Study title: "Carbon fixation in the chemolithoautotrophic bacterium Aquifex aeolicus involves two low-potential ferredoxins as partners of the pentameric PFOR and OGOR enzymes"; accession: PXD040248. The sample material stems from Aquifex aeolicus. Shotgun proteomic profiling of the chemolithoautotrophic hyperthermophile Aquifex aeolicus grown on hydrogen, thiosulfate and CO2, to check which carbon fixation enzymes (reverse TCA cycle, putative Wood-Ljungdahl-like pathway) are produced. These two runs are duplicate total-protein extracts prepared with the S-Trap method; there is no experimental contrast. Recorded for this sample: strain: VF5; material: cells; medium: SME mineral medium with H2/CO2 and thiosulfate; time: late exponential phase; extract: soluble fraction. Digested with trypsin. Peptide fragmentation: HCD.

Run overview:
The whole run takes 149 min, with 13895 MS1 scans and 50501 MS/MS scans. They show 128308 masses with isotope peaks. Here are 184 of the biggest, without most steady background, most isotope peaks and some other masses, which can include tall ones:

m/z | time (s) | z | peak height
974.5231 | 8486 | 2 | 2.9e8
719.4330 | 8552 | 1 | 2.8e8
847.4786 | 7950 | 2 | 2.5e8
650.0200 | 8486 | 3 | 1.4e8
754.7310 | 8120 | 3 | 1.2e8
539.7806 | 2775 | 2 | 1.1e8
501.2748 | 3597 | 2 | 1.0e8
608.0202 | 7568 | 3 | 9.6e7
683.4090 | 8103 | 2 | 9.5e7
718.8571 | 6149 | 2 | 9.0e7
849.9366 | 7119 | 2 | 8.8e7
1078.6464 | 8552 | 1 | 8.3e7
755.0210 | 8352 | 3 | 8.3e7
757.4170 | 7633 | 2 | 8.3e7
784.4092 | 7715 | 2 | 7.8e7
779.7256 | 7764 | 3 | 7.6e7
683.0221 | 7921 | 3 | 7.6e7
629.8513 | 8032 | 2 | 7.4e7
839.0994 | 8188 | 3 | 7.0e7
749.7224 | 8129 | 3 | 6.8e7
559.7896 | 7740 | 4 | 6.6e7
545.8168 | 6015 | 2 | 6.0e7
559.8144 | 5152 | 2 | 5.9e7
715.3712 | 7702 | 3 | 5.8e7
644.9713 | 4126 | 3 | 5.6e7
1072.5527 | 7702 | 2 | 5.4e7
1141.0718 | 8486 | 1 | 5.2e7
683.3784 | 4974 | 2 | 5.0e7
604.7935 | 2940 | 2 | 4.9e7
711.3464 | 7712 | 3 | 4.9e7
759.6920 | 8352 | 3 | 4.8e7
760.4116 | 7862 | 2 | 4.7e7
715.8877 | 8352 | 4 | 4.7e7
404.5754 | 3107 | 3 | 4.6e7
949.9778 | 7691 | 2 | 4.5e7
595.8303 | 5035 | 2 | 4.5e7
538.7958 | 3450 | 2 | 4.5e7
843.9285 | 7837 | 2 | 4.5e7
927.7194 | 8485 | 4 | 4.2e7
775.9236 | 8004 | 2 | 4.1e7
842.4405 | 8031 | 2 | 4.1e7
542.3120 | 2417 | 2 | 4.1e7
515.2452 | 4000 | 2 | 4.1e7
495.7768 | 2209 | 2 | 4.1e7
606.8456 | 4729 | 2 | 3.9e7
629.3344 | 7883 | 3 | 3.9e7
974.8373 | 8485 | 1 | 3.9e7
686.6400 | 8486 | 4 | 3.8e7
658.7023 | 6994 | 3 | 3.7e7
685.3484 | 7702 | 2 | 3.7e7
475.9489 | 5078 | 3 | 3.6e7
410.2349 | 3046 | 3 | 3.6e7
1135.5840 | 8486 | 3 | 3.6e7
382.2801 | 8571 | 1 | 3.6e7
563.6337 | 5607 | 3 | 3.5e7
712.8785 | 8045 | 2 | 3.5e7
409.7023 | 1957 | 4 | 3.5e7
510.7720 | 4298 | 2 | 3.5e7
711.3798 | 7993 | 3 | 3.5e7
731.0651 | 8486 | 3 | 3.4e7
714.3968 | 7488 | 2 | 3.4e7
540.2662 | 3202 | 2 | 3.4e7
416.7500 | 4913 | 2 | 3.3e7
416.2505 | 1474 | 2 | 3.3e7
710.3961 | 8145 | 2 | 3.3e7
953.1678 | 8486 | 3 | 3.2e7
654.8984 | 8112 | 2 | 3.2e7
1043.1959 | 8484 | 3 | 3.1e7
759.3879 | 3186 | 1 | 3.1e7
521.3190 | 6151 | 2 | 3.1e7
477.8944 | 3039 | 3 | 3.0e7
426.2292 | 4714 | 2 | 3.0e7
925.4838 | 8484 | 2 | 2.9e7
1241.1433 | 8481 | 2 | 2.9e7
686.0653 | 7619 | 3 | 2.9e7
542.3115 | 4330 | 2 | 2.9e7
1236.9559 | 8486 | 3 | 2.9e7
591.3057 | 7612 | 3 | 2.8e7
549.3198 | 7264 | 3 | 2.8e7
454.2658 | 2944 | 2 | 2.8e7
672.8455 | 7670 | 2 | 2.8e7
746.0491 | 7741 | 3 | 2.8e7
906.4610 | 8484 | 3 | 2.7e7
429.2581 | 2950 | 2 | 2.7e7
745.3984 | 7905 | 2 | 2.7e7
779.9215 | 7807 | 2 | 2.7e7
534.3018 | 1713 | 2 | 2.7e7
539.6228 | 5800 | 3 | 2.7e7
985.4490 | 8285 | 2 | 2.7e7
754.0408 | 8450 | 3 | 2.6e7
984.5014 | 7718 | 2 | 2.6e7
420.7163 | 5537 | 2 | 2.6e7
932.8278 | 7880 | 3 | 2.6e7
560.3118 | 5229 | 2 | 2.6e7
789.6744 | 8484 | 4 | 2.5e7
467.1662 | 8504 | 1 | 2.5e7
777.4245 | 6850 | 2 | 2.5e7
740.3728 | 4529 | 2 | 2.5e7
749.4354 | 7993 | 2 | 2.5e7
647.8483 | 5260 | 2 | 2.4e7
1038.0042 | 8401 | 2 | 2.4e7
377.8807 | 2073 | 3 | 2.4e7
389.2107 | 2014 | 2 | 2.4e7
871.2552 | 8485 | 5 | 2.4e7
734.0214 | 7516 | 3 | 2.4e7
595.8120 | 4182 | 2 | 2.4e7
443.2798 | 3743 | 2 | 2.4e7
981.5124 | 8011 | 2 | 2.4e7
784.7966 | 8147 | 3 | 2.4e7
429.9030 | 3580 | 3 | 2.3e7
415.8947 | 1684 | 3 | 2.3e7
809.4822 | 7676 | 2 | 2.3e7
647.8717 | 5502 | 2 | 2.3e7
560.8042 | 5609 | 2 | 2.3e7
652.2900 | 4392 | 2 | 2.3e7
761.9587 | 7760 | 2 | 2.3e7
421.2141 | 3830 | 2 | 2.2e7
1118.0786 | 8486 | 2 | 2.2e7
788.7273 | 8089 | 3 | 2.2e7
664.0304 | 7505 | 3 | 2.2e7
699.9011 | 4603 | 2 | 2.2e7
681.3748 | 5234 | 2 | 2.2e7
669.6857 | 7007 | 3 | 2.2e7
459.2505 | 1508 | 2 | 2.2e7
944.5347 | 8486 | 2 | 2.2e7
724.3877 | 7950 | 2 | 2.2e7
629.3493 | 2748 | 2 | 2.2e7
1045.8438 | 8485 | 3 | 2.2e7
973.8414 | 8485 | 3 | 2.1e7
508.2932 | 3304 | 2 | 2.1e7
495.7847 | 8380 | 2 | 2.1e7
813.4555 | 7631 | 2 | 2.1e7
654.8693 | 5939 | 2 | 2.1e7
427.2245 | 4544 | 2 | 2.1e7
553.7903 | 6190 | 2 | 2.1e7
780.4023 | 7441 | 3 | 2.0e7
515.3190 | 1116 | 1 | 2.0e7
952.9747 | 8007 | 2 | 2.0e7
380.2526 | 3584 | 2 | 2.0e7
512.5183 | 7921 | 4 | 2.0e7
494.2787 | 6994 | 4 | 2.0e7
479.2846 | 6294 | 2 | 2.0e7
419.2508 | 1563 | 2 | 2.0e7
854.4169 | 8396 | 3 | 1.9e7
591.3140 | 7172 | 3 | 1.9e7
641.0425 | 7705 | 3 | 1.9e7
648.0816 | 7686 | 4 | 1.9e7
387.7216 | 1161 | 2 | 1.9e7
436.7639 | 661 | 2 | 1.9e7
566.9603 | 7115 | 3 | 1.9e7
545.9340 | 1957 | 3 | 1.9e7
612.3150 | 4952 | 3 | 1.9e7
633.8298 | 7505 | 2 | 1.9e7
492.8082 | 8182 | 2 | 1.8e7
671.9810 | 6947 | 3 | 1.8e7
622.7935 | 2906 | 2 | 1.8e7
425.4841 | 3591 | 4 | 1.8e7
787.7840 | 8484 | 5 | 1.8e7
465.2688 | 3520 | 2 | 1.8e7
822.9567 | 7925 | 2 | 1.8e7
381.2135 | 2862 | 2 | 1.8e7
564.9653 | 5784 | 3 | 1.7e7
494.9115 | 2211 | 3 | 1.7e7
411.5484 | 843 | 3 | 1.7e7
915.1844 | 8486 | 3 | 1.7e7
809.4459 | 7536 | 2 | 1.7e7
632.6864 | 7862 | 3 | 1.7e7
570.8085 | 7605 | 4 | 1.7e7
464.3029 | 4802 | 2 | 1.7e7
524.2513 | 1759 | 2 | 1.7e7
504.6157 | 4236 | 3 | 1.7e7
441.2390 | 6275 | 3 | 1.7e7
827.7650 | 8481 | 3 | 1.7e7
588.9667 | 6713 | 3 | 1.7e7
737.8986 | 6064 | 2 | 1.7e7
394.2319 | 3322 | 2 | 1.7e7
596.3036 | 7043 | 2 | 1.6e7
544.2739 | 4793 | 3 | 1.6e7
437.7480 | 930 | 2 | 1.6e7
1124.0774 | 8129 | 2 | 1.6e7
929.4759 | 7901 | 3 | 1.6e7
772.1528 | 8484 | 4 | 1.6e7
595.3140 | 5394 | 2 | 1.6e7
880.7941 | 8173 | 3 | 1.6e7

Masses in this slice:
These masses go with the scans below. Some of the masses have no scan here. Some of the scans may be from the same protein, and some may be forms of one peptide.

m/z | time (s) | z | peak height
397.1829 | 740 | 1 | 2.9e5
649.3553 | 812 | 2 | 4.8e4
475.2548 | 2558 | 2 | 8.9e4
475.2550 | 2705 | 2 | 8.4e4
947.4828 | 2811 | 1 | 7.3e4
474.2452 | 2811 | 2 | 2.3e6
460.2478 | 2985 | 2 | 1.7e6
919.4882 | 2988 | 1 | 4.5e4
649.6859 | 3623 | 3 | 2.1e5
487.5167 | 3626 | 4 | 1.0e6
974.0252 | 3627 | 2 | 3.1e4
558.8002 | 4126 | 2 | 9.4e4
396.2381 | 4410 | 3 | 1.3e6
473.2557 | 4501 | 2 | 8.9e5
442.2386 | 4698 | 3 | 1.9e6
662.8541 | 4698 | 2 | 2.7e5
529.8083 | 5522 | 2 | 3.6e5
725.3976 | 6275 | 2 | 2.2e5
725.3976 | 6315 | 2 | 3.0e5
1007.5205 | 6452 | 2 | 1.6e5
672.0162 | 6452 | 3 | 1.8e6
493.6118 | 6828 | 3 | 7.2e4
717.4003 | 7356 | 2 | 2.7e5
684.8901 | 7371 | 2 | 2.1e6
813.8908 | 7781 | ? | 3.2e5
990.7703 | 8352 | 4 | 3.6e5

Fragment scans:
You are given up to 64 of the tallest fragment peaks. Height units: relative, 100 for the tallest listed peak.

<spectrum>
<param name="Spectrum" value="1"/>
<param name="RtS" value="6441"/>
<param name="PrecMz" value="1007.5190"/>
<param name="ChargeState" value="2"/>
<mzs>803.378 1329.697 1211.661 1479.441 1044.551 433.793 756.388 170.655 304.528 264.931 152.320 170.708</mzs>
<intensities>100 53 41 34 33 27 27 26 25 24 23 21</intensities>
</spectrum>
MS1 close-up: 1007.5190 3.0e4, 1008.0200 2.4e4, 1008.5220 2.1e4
What each peak is:
y7: 803.378
y9: 1044.551
y12: 1329.697
b7: 756.388
b11: 1211.661
Proposed sequence: DVTQQIADVKIPSDEEVK
Assignment confidence: possible

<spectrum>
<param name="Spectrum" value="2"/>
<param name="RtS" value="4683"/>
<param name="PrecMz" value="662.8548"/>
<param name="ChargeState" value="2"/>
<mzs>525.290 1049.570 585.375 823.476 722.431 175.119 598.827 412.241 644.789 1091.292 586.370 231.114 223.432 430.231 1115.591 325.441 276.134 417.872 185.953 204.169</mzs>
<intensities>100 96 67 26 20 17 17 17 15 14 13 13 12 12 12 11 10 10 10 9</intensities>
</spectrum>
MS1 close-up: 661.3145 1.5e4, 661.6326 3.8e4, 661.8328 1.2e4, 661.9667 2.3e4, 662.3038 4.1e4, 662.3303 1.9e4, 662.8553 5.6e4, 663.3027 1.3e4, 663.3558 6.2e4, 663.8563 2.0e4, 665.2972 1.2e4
What each peak is:
y1: 175.119
y5: 585.375
y6: 722.431
y7: 823.476
y7^2: 412.241
y9: 1049.570
y9^2: 525.290
y10^2: 598.827
b3: 276.134
Proposed sequence: GAFPETHPLSLR
Assignment confidence: confident

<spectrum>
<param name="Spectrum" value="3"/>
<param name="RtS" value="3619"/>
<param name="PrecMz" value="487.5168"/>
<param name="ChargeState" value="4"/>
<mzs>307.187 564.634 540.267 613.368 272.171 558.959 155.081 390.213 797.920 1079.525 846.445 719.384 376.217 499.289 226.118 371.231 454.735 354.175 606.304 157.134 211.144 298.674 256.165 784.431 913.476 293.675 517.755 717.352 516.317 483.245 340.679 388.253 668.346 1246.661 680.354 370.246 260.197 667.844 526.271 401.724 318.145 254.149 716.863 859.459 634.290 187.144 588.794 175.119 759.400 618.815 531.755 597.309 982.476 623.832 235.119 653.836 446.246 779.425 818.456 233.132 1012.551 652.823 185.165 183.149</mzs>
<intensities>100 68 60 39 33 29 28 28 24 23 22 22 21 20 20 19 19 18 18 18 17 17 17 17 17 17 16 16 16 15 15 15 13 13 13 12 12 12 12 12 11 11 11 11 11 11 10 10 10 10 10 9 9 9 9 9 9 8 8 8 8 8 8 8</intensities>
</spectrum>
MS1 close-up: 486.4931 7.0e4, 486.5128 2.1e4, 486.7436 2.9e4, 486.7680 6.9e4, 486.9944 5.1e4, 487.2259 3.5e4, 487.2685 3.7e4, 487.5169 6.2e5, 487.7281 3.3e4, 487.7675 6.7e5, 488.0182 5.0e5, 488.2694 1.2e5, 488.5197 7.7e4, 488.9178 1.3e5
What each peak is:
y2: 260.197
y3: 388.253
y4: 516.317
y5: 613.368
y5^2: 307.187
y7: 784.431
y8: 913.476
y9: 1012.551
y11: 1246.661
y11^2: 623.832
y14^2: 797.920
y15^2: 846.445
y15^3: 564.634
b3: 256.165
b13^2: 667.844
y3-H2O: 370.246
y3-NH3: 371.231
y4-NH3: 499.289
y5-NH3^2: 298.674
int. PGY: 318.145
int. PQQ: 354.175
int. PHVEGN: 634.290
int. PGYKPH: 680.354
b13^2 iso1: 668.346
Proposed sequence: AALPGYKPHVEGNPQQIK
Assignment confidence: confident
Further peaks fit a co-eluting peptide: GPVIC[Carbamidomethyl]SLAR (2+, m/z 486.77): b2 155.081, y1 175.119, b3 254.149, y5 606.304, y6 719.384, y7 818.456

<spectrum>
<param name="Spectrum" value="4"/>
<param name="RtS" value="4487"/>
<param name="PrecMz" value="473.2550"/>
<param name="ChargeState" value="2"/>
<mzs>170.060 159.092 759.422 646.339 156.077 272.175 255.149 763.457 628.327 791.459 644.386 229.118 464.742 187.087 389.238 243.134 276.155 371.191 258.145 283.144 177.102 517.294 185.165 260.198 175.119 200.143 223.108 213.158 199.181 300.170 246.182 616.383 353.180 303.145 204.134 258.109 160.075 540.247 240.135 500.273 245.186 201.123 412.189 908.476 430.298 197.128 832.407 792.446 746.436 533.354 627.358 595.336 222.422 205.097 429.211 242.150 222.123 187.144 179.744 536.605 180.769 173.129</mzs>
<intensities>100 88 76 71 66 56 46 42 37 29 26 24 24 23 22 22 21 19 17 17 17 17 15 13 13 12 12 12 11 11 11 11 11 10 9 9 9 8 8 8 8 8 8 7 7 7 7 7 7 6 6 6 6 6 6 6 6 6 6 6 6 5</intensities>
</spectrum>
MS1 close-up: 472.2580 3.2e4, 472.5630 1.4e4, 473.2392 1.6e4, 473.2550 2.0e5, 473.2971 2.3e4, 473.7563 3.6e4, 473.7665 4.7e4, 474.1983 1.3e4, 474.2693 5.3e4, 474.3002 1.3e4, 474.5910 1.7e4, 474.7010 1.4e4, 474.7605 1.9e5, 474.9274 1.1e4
What each peak is:
y2: 276.155
y3: 389.238
y4: 517.294
y5: 646.339
y6: 759.422
b2: 300.170
b3: 429.211
y2-H2O: 258.145
y4-NH3: 500.273
y5-H2O: 628.327
b4-NH3: 540.247
a2: 272.175
precursor-NH3^2: 464.742
int. LEQ-H2O: 353.180
int. LEQ: 371.191
imm W: 159.092
Proposed sequence: WLEQIEK
Assignment confidence: confident

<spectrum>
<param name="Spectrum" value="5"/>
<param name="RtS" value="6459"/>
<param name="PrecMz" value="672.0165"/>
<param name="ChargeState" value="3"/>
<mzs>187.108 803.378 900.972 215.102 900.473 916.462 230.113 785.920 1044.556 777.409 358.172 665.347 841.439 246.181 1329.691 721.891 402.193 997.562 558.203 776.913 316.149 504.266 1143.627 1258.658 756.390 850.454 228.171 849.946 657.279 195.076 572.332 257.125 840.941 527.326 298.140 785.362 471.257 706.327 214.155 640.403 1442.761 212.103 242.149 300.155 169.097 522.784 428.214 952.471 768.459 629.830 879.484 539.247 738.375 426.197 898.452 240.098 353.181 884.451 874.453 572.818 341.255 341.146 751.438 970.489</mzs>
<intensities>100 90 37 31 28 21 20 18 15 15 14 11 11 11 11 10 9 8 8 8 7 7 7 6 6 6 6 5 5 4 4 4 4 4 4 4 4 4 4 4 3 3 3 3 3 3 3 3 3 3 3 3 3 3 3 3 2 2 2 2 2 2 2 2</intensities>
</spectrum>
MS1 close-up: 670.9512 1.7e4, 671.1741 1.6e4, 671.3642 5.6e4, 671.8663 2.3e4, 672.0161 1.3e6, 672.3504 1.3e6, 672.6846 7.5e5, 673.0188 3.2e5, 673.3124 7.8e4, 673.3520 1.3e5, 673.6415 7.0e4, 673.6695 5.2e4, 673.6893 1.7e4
What each peak is:
y2: 246.181
y4: 504.266
y6: 706.327
y7: 803.378
y7^2: 402.193
y8: 916.462
y9: 1044.556
y9^2: 522.784
y10: 1143.627
y11: 1258.658
y11^2: 629.830
y12: 1329.691
y12^2: 665.347
y13: 1442.761
y13^2: 721.891
y14^2: 785.920
y15^2: 849.946
y16^2: 900.473
b2: 215.102
b3: 316.149
b7: 756.390
b9: 970.489
y2-H2O: 228.171
y7-H2O: 785.362
y8-H2O: 898.452
y14-H2O^2: 776.913
y14-NH3^2: 777.409
y15-H2O^2: 840.941
y15-NH3^2: 841.439
b3-H2O: 298.140
b4-H2O: 426.197
b7-H2O: 738.375
b9-H2O: 952.471
a2: 187.108
int. TQ-H2O: 212.103
int. QI-CO: 214.155
int. TQ: 230.113
int. QI: 242.149
int. QQ: 257.125
int. IAD: 300.155
int. VKI: 341.255
int. TQQ: 358.172
int. QIAD: 428.214
int. TQQI: 471.257
int. PSDEE: 558.203
y15^2 iso1: 850.454
y16^2 iso1: 900.972
Proposed sequence: DVTQQIADVKIPSDEEVK
Assignment confidence: confident

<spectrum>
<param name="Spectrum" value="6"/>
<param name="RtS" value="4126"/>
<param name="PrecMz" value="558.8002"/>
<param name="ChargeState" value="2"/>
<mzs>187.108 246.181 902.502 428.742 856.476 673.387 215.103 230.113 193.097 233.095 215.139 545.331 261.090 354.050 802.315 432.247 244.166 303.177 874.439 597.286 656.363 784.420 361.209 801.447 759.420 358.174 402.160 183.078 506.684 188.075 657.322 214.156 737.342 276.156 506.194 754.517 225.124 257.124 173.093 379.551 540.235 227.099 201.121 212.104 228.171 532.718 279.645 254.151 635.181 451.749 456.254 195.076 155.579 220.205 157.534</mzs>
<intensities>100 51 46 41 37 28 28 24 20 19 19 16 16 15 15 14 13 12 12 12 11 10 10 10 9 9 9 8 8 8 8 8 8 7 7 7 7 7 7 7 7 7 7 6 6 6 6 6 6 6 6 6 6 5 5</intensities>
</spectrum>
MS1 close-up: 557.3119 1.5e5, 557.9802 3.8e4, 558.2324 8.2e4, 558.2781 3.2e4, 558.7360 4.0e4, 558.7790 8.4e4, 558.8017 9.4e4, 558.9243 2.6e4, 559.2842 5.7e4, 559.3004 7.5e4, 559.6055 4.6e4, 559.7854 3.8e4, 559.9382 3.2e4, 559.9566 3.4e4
Compared with scan 5, this peptide measures about 897.44 Da lighter. The peaks in common include scan 5's b2 and y2. Moved by the same mass, divided by the ion's charge: that scan's y11 to 361.209 (y3 here), y12 to 432.247 (y4 here), y13 to 545.331 (y5 here), y16^2 to 451.749 (y8^2 here).
What each peak is:
y2: 246.181
y3: 361.209
y4: 432.247
y5: 545.331
y6: 673.387
y7: 801.447
y8: 902.502
y8^2: 451.749
b2: 215.103
y2-H2O: 228.171
y6-NH3: 656.363
y7-NH3: 784.420
a2: 187.108
int. VT: 201.121
int. TQ-H2O: 212.104
int. TQ: 230.113
int. QQ: 257.124
int. TQQ: 358.174
Proposed sequence: DVTQQIADVK
Assignment confidence: confident

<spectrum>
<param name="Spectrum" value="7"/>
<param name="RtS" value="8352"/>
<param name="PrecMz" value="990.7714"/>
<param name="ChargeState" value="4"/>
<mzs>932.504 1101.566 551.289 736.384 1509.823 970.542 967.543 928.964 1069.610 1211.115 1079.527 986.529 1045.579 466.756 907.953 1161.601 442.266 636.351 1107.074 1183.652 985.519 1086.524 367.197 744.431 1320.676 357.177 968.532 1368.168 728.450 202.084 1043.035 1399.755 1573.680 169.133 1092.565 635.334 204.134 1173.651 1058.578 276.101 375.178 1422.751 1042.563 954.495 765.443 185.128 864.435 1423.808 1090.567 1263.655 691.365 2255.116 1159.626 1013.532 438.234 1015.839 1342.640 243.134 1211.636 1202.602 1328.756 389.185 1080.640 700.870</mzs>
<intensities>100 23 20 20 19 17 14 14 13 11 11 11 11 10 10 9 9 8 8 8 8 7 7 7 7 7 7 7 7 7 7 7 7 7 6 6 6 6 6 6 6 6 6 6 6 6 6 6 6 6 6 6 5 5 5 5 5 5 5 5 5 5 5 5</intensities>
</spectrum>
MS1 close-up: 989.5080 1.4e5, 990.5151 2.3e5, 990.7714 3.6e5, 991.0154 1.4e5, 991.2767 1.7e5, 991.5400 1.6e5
What each peak is:
y2: 204.134
y6: 635.334
y7: 736.384
y9: 932.504
y9^2: 466.756
y10: 1045.579
y11: 1173.651
y12: 1320.676
b6: 728.450
b10: 970.542
b11: 1069.610
b12: 1183.652
b14: 1399.755
b17^2: 864.435
b18^2: 928.964
b19^2: 985.519
y18-NH3^2: 986.529
y19-H2O^2: 1042.563
y20-H2O^2: 1107.074
b14-H2O^2: 691.365
int. LA: 185.128
int. NS: 202.084
int. EL: 243.134
int. M[Oxidation]Q: 276.101
int. LM[Oxidation]Q: 389.185
Proposed sequence: RPVLYVGGGAVNSEAQEELIELAELM[Oxidation]QIPVTTTTQGK as its M+2 isotope
Assignment confidence: probable

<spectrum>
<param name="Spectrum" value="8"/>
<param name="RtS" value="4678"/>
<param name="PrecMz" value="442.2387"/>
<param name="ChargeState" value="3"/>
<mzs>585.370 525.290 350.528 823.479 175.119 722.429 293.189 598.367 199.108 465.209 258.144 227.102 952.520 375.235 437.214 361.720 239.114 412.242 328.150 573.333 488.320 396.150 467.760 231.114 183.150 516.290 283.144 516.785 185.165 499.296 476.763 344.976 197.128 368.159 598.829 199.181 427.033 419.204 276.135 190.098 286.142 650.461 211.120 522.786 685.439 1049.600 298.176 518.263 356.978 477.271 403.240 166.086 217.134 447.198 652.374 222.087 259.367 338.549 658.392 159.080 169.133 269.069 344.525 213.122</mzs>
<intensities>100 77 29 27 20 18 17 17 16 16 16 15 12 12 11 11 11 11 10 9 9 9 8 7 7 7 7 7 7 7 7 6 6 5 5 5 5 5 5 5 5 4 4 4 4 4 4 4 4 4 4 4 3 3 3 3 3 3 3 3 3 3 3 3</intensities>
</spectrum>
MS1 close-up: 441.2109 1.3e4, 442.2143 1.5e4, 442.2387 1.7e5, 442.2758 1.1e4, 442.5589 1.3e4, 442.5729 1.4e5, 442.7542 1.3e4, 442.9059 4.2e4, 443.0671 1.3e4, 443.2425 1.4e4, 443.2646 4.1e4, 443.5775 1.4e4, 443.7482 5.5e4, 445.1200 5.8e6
Same neutral mass as scan 2, in a different charge state and at about the same time. Recurring here: scan 2's b3, y1, y5, y6, y7, y7^2, y9^2 and y10^2.
What each peak is:
y1: 175.119
y3: 375.235
y4: 488.320
y5: 585.370
y5^2: 293.189
y6: 722.429
y6^2: 361.720
y7: 823.479
y7^2: 412.242
y8: 952.520
y8^2: 476.763
y9^2: 525.290
y9^3: 350.528
y10^2: 598.829
b3: 276.135
y7-H2O^2: 403.240
y8-H2O^2: 467.760
y9-H2O^2: 516.290
int. PE-CO: 199.108
int. TH-CO: 211.120
int. PE: 227.102
int. TH: 239.114
int. PLS: 298.176
int. PET: 328.150
int. ETH: 368.159
int. PETH: 465.209
Proposed sequence: GAFPETHPLSLR
Assignment confidence: confident

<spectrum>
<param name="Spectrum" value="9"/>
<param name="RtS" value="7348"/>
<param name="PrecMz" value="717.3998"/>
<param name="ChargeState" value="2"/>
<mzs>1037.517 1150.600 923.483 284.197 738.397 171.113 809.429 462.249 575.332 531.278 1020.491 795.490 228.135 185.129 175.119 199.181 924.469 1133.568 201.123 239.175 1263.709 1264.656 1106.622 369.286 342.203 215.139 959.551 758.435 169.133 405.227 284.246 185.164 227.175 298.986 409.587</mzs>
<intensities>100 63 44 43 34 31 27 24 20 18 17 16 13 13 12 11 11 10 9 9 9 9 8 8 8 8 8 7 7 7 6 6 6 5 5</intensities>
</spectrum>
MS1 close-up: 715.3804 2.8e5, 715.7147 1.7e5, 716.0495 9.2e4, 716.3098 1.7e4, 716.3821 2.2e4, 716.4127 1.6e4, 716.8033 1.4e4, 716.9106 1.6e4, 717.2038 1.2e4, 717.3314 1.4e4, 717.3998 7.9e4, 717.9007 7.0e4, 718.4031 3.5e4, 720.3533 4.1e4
What each peak is:
y1: 175.119
y3: 405.227
y4: 462.249
y5: 575.332
y6: 738.397
y7: 809.429
y8: 923.483
y9: 1037.517
y10: 1150.600
b2: 171.113
b3: 284.197
y9-NH3: 1020.491
y10-NH3: 1133.568
int. AI: 185.129
int. II-CO: 199.181
int. II: 227.175
int. IN: 228.135
Proposed sequence: VAIINNAYLGMVR
Assignment confidence: confident

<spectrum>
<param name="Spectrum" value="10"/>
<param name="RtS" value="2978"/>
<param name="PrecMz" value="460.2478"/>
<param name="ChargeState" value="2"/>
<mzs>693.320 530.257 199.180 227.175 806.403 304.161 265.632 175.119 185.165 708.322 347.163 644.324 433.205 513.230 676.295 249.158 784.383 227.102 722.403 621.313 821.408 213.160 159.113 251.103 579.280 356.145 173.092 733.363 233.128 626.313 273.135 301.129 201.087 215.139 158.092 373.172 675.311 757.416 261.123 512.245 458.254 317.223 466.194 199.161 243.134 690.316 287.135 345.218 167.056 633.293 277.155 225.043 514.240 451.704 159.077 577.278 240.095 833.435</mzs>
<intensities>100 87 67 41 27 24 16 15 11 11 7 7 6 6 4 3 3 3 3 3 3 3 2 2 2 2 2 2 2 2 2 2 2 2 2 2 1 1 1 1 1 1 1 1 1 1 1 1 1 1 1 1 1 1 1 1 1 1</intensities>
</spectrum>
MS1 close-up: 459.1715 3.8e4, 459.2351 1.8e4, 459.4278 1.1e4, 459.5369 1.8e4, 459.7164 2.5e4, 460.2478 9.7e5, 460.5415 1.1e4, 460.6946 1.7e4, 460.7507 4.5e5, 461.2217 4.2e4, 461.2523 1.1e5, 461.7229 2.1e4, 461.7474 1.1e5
What each peak is:
y1: 175.119
y2: 304.161
y3: 433.205
y4: 530.257
y4^2: 265.632
y5: 693.320
y5^2: 347.163
y6: 806.403
b2: 227.175
y1-NH3: 158.092
y2-NH3: 287.135
y4-H2O: 512.245
y4-NH3: 513.230
y5-H2O: 675.311
y5-NH3: 676.295
a2: 199.180
int. PE: 227.102
int. YP-CO: 233.128
int. LY-CO: 249.158
int. YP: 261.123
int. LY: 277.155
int. PEE: 356.145
Proposed sequence: ILYPEER
Assignment confidence: confident

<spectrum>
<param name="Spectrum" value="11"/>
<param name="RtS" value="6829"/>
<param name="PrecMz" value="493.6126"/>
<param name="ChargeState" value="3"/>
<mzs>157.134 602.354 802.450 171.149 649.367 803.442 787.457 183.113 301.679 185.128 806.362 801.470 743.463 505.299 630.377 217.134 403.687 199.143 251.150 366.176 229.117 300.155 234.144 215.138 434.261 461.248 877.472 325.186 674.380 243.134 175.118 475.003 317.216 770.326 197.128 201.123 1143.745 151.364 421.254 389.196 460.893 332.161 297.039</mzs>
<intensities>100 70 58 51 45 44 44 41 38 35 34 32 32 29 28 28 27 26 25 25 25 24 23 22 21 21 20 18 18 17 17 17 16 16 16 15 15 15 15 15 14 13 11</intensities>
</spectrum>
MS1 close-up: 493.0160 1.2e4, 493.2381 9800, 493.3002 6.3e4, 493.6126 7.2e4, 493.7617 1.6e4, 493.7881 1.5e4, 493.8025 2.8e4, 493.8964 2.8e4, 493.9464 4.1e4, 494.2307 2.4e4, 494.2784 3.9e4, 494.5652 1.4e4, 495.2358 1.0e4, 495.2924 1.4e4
What each peak is:
y2: 234.144
y4: 434.261
y5: 505.299
y6: 602.354
y6^2: 301.679
b3: 421.254
b5: 649.367
b5^2: 325.186
b7: 877.472
int. HID: 366.176
Proposed sequence: [Carbamidomethyl]-IIHIDIDPASISK
Assignment confidence: possible
Other candidates: IIH[Carbamidomethyl]IDIDPASISK (unlikely)
The doubt is over which residue is modified.

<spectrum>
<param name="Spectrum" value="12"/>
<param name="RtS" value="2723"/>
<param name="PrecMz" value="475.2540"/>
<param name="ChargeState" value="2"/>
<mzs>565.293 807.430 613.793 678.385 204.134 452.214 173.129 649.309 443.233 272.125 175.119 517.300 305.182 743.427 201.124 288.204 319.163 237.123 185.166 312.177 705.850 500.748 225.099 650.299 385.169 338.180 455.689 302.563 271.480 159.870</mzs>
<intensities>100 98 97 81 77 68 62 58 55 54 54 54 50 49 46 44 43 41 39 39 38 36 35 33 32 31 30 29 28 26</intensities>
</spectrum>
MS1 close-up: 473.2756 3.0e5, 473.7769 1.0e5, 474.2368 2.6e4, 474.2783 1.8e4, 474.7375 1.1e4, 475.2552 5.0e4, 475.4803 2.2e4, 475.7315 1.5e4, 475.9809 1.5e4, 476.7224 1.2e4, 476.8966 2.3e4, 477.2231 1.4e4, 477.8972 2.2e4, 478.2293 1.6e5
What each peak is:
y3: 305.182
y4: 452.214
y5: 565.293
y6: 678.385
y7: 807.430
b3: 272.125
y2-NH3: 201.124
y7-CH4SO: 743.427
Proposed sequence: AAELIM[Oxidation]SAK
Assignment confidence: confident

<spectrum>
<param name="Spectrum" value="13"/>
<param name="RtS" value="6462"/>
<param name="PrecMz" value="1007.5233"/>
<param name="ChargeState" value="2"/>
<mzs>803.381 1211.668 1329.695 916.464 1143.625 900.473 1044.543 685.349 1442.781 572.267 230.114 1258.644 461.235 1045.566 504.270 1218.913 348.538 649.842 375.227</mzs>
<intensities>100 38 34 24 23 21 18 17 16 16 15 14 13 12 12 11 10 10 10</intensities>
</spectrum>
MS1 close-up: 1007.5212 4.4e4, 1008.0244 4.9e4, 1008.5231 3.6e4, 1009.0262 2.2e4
The same neutral mass as scan 5, at another charge and at about the same time. The peaks in common include that scan's y7, y8, y9, y10, y11, y12, y13 and y16^2.
What each peak is:
y3: 375.227
y4: 504.270
y7: 803.381
y8: 916.464
y9: 1044.543
y10: 1143.625
y11: 1258.644
y12: 1329.695
y13: 1442.781
y16^2: 900.473
b5: 572.267
b6: 685.349
b11: 1211.668
int. TQ: 230.114
Proposed sequence: DVTQQIADVKIPSDEEVK
Assignment confidence: confident

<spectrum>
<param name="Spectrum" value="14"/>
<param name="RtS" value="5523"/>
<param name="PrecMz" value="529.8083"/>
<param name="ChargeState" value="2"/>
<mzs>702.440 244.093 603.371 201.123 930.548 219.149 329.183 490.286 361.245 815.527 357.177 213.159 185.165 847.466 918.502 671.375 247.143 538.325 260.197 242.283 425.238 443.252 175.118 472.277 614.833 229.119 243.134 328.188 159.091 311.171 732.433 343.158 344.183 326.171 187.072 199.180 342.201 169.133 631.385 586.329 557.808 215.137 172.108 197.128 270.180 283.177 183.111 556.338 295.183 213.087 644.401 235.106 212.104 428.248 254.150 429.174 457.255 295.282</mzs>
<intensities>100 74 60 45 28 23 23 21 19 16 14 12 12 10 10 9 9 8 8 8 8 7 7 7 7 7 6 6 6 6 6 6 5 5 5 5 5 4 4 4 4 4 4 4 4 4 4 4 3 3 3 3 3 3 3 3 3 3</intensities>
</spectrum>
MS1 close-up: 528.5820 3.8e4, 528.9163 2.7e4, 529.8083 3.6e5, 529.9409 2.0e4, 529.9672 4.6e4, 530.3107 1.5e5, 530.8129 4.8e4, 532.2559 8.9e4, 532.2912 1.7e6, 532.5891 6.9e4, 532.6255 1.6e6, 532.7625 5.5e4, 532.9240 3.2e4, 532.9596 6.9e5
What each peak is:
y2: 260.197
y3: 361.245
y4: 490.286
y5: 603.371
y6: 702.440
y7: 815.527
y8: 930.548
b3: 244.093
b4: 357.177
y4-H2O: 472.277
a4: 329.183
int. IV-CO: 185.165
int. AD: 187.072
int. TL-H2O: 197.128
int. DI-CO: 201.123
int. IV: 213.159
int. TL: 215.137
int. DI: 229.119
int. IE: 243.134
int. IET-H2O: 326.171
int. DIV: 328.188
int. VIE: 342.201
int. IET: 344.183
int. VIET: 443.252
Proposed sequence: GADIVIETLK
Assignment confidence: likely
Other candidates: GADLVIETLK (unlikely)
These differ only by I and L, which have the same mass.
Further peaks fit a co-eluting peptide: FVIGGPVADTGLTGRK (3+, m/z 529.97): b2 247.143, y6 631.385, y7 732.433, y8 847.466, y9 918.502

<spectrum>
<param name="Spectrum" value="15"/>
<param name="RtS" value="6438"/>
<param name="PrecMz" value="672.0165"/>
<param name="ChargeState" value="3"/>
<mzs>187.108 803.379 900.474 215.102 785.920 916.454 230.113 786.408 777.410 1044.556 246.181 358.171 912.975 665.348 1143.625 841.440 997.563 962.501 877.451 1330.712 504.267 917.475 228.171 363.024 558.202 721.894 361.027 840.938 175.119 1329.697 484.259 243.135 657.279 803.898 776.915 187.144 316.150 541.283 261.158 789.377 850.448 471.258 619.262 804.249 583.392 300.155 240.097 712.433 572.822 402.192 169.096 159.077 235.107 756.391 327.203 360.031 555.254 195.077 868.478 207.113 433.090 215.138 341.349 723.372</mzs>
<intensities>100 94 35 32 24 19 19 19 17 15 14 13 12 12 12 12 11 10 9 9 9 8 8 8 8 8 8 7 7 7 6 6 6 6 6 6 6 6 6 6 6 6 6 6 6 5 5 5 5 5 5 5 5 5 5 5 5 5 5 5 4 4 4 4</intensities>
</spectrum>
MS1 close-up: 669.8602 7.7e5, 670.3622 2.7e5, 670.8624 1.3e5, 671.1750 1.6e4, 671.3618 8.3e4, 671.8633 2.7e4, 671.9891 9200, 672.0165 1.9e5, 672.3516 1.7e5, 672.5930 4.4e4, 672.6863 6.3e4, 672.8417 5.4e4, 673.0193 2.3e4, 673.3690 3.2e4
Same precursor as scan 5 and at about the same time. The peaks in common include that scan's y8, y9, y10, y12, y12^2, y13^2, y14^2 and y16^2.
What each peak is:
y2: 246.181
y4: 504.267
y7: 803.379
y7^2: 402.192
y8: 916.454
y9: 1044.556
y10: 1143.625
y12: 1329.697
y12^2: 665.348
y13^2: 721.894
y14^2: 785.920
y16^2: 900.474
b2: 215.102
b3: 316.150
b7: 756.391
y2-H2O: 228.171
y14-H2O^2: 776.915
y14-NH3^2: 777.410
y15-H2O^2: 840.938
y15-NH3^2: 841.440
b10-NH3^2: 541.283
a2: 187.108
int. TQ: 230.113
int. IAD: 300.155
int. TQQ: 358.171
int. TQQI: 471.258
int. PSDEE: 558.202
y12 iso1: 1330.712
Proposed sequence: DVTQQIADVKIPSDEEVK
Assignment confidence: confident

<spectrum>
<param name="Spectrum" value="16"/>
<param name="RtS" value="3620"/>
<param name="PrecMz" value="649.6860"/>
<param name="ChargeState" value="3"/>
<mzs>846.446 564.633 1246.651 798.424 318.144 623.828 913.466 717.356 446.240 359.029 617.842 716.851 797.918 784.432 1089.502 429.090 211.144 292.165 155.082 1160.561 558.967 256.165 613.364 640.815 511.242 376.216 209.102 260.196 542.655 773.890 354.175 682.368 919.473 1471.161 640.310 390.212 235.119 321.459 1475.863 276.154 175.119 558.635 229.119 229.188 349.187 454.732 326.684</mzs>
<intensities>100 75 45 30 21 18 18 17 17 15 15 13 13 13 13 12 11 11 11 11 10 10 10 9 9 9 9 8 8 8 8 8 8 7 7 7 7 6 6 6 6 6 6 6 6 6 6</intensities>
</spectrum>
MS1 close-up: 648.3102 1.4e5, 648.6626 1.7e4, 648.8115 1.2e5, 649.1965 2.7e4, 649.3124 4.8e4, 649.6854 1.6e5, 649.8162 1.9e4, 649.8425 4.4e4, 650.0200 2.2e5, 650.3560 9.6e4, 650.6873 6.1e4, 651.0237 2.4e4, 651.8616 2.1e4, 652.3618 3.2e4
Same neutral mass as scan 3, in a different charge state and at about the same time. Recurring here: that scan's y5, y7, y8, y11, y11^2, y14^2, y15^2 and y15^3.
What each peak is:
y2: 260.196
y5: 613.364
y7: 784.432
y8: 913.466
y11: 1246.651
y11^2: 623.828
y14^2: 797.918
y15^2: 846.446
y15^3: 564.633
b3: 256.165
int. PGY: 318.144
int. GYK: 349.187
int. PQQ: 354.175
int. PGYK: 446.240
Proposed sequence: AALPGYKPHVEGNPQQIK
Assignment confidence: probable

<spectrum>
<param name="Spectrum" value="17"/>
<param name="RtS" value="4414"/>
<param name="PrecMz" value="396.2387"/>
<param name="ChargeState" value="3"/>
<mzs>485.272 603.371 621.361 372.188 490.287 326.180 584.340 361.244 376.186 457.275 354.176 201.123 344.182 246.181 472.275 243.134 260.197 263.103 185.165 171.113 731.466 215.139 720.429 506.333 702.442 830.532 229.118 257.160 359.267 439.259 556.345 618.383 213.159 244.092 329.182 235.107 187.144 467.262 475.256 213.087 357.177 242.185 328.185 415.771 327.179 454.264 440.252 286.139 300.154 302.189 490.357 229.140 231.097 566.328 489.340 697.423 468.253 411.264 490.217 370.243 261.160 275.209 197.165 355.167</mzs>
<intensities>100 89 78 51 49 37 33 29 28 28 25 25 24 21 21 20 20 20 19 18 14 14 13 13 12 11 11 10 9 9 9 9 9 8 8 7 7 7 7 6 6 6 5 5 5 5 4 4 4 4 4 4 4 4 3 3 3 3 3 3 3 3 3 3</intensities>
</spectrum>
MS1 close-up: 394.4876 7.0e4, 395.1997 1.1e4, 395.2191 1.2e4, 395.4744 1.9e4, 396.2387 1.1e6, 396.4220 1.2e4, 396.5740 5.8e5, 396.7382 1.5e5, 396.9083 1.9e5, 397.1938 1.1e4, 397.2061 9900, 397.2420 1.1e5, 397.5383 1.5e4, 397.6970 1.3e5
What each peak is:
y2: 260.197
y3: 361.244
y4: 490.287
y5: 603.371
y5^2: 302.189
y6: 702.442
b3: 257.160
b4: 372.188
b5: 485.272
b6: 584.340
b7: 697.423
y2-H2O: 242.185
y4-H2O: 472.275
b4-H2O: 354.176
b5-H2O: 467.262
b6-H2O: 566.328
a5: 457.275
a6: 556.345
int. IV-CO: 185.165
int. TL-CO: 187.144
int. DI-CO: 201.123
int. ET-H2O: 213.087
int. IV: 213.159
int. TL: 215.139
int. DI: 229.118
int. ET: 231.097
int. IE: 243.134
int. GAD: 244.092
int. ADI: 300.154
int. DIV: 328.185
int. IET: 344.182
int. GADI: 357.177
Proposed sequence: KGADIVIETLK
Assignment confidence: likely
Other candidates: KGADLVIETLK (unlikely)
These differ only by I and L, which have the same mass.
Further peaks fit a co-eluting peptide: AVDFLVK (2+, m/z 396.24): b2 171.113, y2 246.181, b3 286.139, y3 359.267, y4 506.333, y5 621.361, y6 720.429

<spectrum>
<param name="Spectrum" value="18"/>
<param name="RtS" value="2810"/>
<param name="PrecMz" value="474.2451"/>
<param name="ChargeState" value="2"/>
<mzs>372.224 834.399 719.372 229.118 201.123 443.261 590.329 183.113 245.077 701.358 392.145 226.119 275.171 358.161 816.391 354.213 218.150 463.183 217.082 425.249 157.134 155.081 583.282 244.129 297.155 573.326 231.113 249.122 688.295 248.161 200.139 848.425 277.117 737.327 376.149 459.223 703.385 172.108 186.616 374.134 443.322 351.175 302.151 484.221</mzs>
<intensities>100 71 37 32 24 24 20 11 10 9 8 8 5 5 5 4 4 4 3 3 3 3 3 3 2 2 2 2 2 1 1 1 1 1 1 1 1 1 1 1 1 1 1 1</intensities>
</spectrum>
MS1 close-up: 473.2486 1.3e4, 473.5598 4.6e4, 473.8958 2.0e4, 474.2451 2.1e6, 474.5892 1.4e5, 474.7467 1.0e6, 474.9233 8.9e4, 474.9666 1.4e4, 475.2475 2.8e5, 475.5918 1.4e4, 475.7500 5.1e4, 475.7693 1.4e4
What each peak is:
y2: 218.150
y3: 275.171
y4: 372.224
y4^2: 186.616
y5: 443.261
y6: 590.329
y7: 719.372
y8: 834.399
b2: 229.118
b3: 358.161
y2-H2O: 200.139
y4-H2O: 354.213
y7-H2O: 701.358
y8-H2O: 816.391
a2: 201.123
int. PG: 155.081
int. DE-CO: 217.082
int. APG: 226.119
int. DE: 245.077
int. EF-CO: 249.122
int. EF: 277.117
int. APGA: 297.155
int. DEF-H2O: 374.134
int. DEF: 392.145
int. DEFA: 463.183
Proposed sequence: IDEFAPGAK
Assignment confidence: confident

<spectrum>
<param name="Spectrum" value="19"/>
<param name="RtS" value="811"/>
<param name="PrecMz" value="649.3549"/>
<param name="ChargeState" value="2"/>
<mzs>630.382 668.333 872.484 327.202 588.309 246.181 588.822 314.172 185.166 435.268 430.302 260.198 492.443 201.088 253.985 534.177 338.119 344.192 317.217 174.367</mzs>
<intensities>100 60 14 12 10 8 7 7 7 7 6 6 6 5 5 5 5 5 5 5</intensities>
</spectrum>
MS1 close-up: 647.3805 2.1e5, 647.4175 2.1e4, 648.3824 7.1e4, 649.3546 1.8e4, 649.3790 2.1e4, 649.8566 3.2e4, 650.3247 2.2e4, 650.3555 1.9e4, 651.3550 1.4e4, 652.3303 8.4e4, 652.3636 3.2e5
What each peak is: nothing assigned
Proposed sequence: none found

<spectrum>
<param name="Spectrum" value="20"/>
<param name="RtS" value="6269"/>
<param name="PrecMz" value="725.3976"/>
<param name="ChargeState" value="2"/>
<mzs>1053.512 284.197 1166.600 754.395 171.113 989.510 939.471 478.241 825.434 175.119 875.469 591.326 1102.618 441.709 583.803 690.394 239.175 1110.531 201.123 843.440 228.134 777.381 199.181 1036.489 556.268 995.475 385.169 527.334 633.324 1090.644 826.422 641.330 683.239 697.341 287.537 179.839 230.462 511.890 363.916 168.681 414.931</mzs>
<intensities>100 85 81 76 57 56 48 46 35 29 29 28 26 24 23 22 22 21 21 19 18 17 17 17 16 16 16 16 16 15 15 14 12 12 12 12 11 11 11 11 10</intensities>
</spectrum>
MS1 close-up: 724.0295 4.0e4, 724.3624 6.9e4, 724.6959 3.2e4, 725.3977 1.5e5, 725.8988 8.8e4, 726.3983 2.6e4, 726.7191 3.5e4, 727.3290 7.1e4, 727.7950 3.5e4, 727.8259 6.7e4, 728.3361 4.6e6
Compared with scan 9, this peptide measures about 16.00 Da heavier. The peaks in common include that scan's b2, b3 and y1. Shifted by that mass: that scan's y4 to 478.241, y5 to 591.326, y6 to 754.395, y7 to 825.434, y8 to 939.471.
What each peak is:
y1: 175.119
y4: 478.241
y5: 591.326
y6: 754.395
y7: 825.434
y8: 939.471
y9: 1053.512
y10: 1166.600
y10^2: 583.803
b2: 171.113
b3: 284.197
y5-CH4SO: 527.334
y6-CH4SO: 690.394
y8-CH4SO: 875.469
y9-CH4SO: 989.510
y9-NH3: 1036.489
int. IN: 228.134
Proposed sequence: VAIINNAYLGM[Oxidation]VR
Assignment confidence: confident

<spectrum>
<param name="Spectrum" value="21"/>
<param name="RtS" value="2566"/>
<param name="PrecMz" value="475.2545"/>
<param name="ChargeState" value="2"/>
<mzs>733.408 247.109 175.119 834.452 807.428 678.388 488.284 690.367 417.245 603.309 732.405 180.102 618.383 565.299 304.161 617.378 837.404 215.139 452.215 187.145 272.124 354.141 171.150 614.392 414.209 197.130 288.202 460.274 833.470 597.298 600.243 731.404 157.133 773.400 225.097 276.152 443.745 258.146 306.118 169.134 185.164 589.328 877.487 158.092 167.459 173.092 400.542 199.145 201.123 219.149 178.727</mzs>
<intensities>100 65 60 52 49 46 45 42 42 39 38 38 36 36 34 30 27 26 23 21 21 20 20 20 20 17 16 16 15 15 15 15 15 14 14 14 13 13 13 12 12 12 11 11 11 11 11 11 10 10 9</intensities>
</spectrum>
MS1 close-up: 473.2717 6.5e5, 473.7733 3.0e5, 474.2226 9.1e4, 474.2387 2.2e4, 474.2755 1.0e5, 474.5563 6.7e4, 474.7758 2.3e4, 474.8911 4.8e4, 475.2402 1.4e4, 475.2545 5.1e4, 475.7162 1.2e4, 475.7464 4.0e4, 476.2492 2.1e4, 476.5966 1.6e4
Same precursor as scan 12, but 3 min earlier. Shared peaks include scan 12's b3, y4, y5, y6 and y7.
What each peak is:
y4: 452.215
y5: 565.299
y6: 678.388
y7: 807.428
b3: 272.124
y2-NH3: 201.123
Proposed sequence: AAELIM[Oxidation]SAK
Assignment confidence: probable

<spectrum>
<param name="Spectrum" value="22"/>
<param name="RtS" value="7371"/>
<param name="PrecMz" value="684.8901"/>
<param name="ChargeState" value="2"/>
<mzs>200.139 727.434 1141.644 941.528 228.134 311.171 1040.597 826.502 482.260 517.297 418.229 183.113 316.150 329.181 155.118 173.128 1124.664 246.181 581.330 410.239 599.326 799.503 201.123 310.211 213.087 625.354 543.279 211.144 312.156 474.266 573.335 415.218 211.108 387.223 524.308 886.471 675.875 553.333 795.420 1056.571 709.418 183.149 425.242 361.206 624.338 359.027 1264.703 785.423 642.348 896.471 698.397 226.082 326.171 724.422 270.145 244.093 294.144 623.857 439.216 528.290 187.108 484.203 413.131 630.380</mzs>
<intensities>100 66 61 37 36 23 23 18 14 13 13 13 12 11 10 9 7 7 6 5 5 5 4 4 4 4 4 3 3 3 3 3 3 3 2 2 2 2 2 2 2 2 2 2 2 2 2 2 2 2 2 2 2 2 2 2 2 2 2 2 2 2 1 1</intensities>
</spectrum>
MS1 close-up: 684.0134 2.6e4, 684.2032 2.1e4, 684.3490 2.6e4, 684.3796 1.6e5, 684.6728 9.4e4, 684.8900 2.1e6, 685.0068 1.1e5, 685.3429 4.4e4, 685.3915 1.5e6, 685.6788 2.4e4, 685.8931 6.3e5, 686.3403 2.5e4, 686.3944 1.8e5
What each peak is:
y2: 246.181
y3: 361.206
y4: 418.229
y5: 517.297
y6: 630.380
y7: 727.434
y8: 826.502
y9: 941.528
y10: 1040.597
y11: 1141.644
b2: 228.134
b3: 329.181
b5: 543.279
b6: 642.348
y7-H2O: 709.418
b2-NH3: 211.108
b3-H2O: 311.171
b3-NH3: 312.156
b4-H2O: 410.239
b6-H2O: 624.338
a2: 200.139
int. TV-CO: 173.128
int. TV-H2O: 183.113
int. PI-CO: 183.149
int. TV: 201.123
int. PI: 211.144
int. VPI: 310.211
int. TVD: 316.150
int. TVDV: 415.218
int. DVPI: 425.242
int. PIVGD: 482.260
int. PIVGDV: 581.330
Proposed sequence: NITVDVPIVGDVK
Assignment confidence: confident

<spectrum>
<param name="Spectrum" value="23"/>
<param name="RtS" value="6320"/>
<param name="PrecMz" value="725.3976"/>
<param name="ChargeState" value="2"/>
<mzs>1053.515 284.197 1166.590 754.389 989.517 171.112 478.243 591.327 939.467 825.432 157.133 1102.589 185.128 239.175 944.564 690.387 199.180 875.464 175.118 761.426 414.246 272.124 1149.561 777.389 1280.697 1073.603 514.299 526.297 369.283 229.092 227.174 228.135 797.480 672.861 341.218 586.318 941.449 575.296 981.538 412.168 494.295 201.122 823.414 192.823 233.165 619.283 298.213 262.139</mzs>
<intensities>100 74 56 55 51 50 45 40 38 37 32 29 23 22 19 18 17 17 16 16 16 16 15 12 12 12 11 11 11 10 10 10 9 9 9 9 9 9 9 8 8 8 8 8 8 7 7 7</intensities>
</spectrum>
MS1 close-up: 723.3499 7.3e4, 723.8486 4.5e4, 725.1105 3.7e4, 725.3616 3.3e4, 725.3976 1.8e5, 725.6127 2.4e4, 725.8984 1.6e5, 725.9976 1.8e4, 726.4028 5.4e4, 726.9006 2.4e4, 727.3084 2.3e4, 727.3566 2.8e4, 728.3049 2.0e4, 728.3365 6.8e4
The same precursor as scan 20. Recurring here: scan 20's y1, y4, y5, y6, y7, y8, y9 and y10.
What each peak is:
y1: 175.118
y4: 478.243
y5: 591.327
y6: 754.389
y7: 825.432
y8: 939.467
y9: 1053.515
y10: 1166.590
b2: 171.112
b3: 284.197
y4-CH4SO: 414.246
y6-CH4SO: 690.387
y7-CH4SO: 761.426
y9-CH4SO: 989.517
y10-CH4SO: 1102.589
y10-NH3: 1149.561
b5-NH3: 494.295
int. AI-CO: 157.133
int. AI: 185.128
int. II-CO: 199.180
int. II: 227.174
int. IN: 228.135
int. NN: 229.092
int. AII: 298.213
int. IIN: 341.218
Proposed sequence: VAIINNAYLGM[Oxidation]VR
Assignment confidence: confident

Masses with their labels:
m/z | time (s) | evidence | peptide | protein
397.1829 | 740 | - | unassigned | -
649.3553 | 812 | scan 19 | unassigned | -
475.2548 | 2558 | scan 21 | AAELIM[Oxidation]SAK | ilvB
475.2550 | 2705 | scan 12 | AAELIM[Oxidation]SAK | ilvB
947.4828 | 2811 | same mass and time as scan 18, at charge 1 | IDEFAPGAK | ilvB
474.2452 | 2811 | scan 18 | IDEFAPGAK | ilvB
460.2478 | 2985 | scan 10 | ILYPEER | ilvB
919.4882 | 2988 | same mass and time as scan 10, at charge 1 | ILYPEER | ilvB
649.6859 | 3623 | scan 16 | AALPGYKPHVEGNPQQIK | ilvB
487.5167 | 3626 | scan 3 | AALPGYKPHVEGNPQQIK | ilvB
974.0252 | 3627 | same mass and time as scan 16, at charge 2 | AALPGYKPHVEGNPQQIK | ilvB
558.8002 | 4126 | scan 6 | DVTQQIADVK | ilvB
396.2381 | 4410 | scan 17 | KGADIVIETLK (I or L uncertain) | ilvB
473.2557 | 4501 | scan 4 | WLEQIEK | ilvB
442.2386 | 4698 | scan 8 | GAFPETHPLSLR | ilvB
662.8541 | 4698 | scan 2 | GAFPETHPLSLR | ilvB
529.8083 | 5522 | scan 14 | GADIVIETLK (I or L uncertain) | ilvB
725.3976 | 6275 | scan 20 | VAIINNAYLGM[Oxidation]VR | ilvB
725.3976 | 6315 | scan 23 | VAIINNAYLGM[Oxidation]VR | ilvB
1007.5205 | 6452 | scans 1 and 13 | DVTQQIADVKIPSDEEVK | ilvB
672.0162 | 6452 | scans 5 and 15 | DVTQQIADVKIPSDEEVK | ilvB
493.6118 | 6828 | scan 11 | [Carbamidomethyl]-IIHIDIDPASISK (only a guess) | ilvB, if the peptide is right
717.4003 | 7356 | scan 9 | VAIINNAYLGMVR | ilvB
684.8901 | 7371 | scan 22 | NITVDVPIVGDVK | ilvB
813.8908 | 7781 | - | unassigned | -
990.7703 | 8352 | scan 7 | RPVLYVGGGAVNSEAQEELIELAELM[Oxidation]QIPVTTTTQGK as its M+2 isotope | ilvB

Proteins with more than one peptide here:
- Scans 2, 3, 4, 5, 6, 7, 8, 9, 10, 12, 13, 14, 15, 16, 17, 18, 20, 21, 22 and 23: 13 peptides of Acetolactate synthase (ilvB, O66759). These scans cover residues 5-15, 164-199, 201-258, 293-301, 315-327, 344-350, 353-359 and 473-485 of its 585 residues. Scans 1 and 11 may belong here too.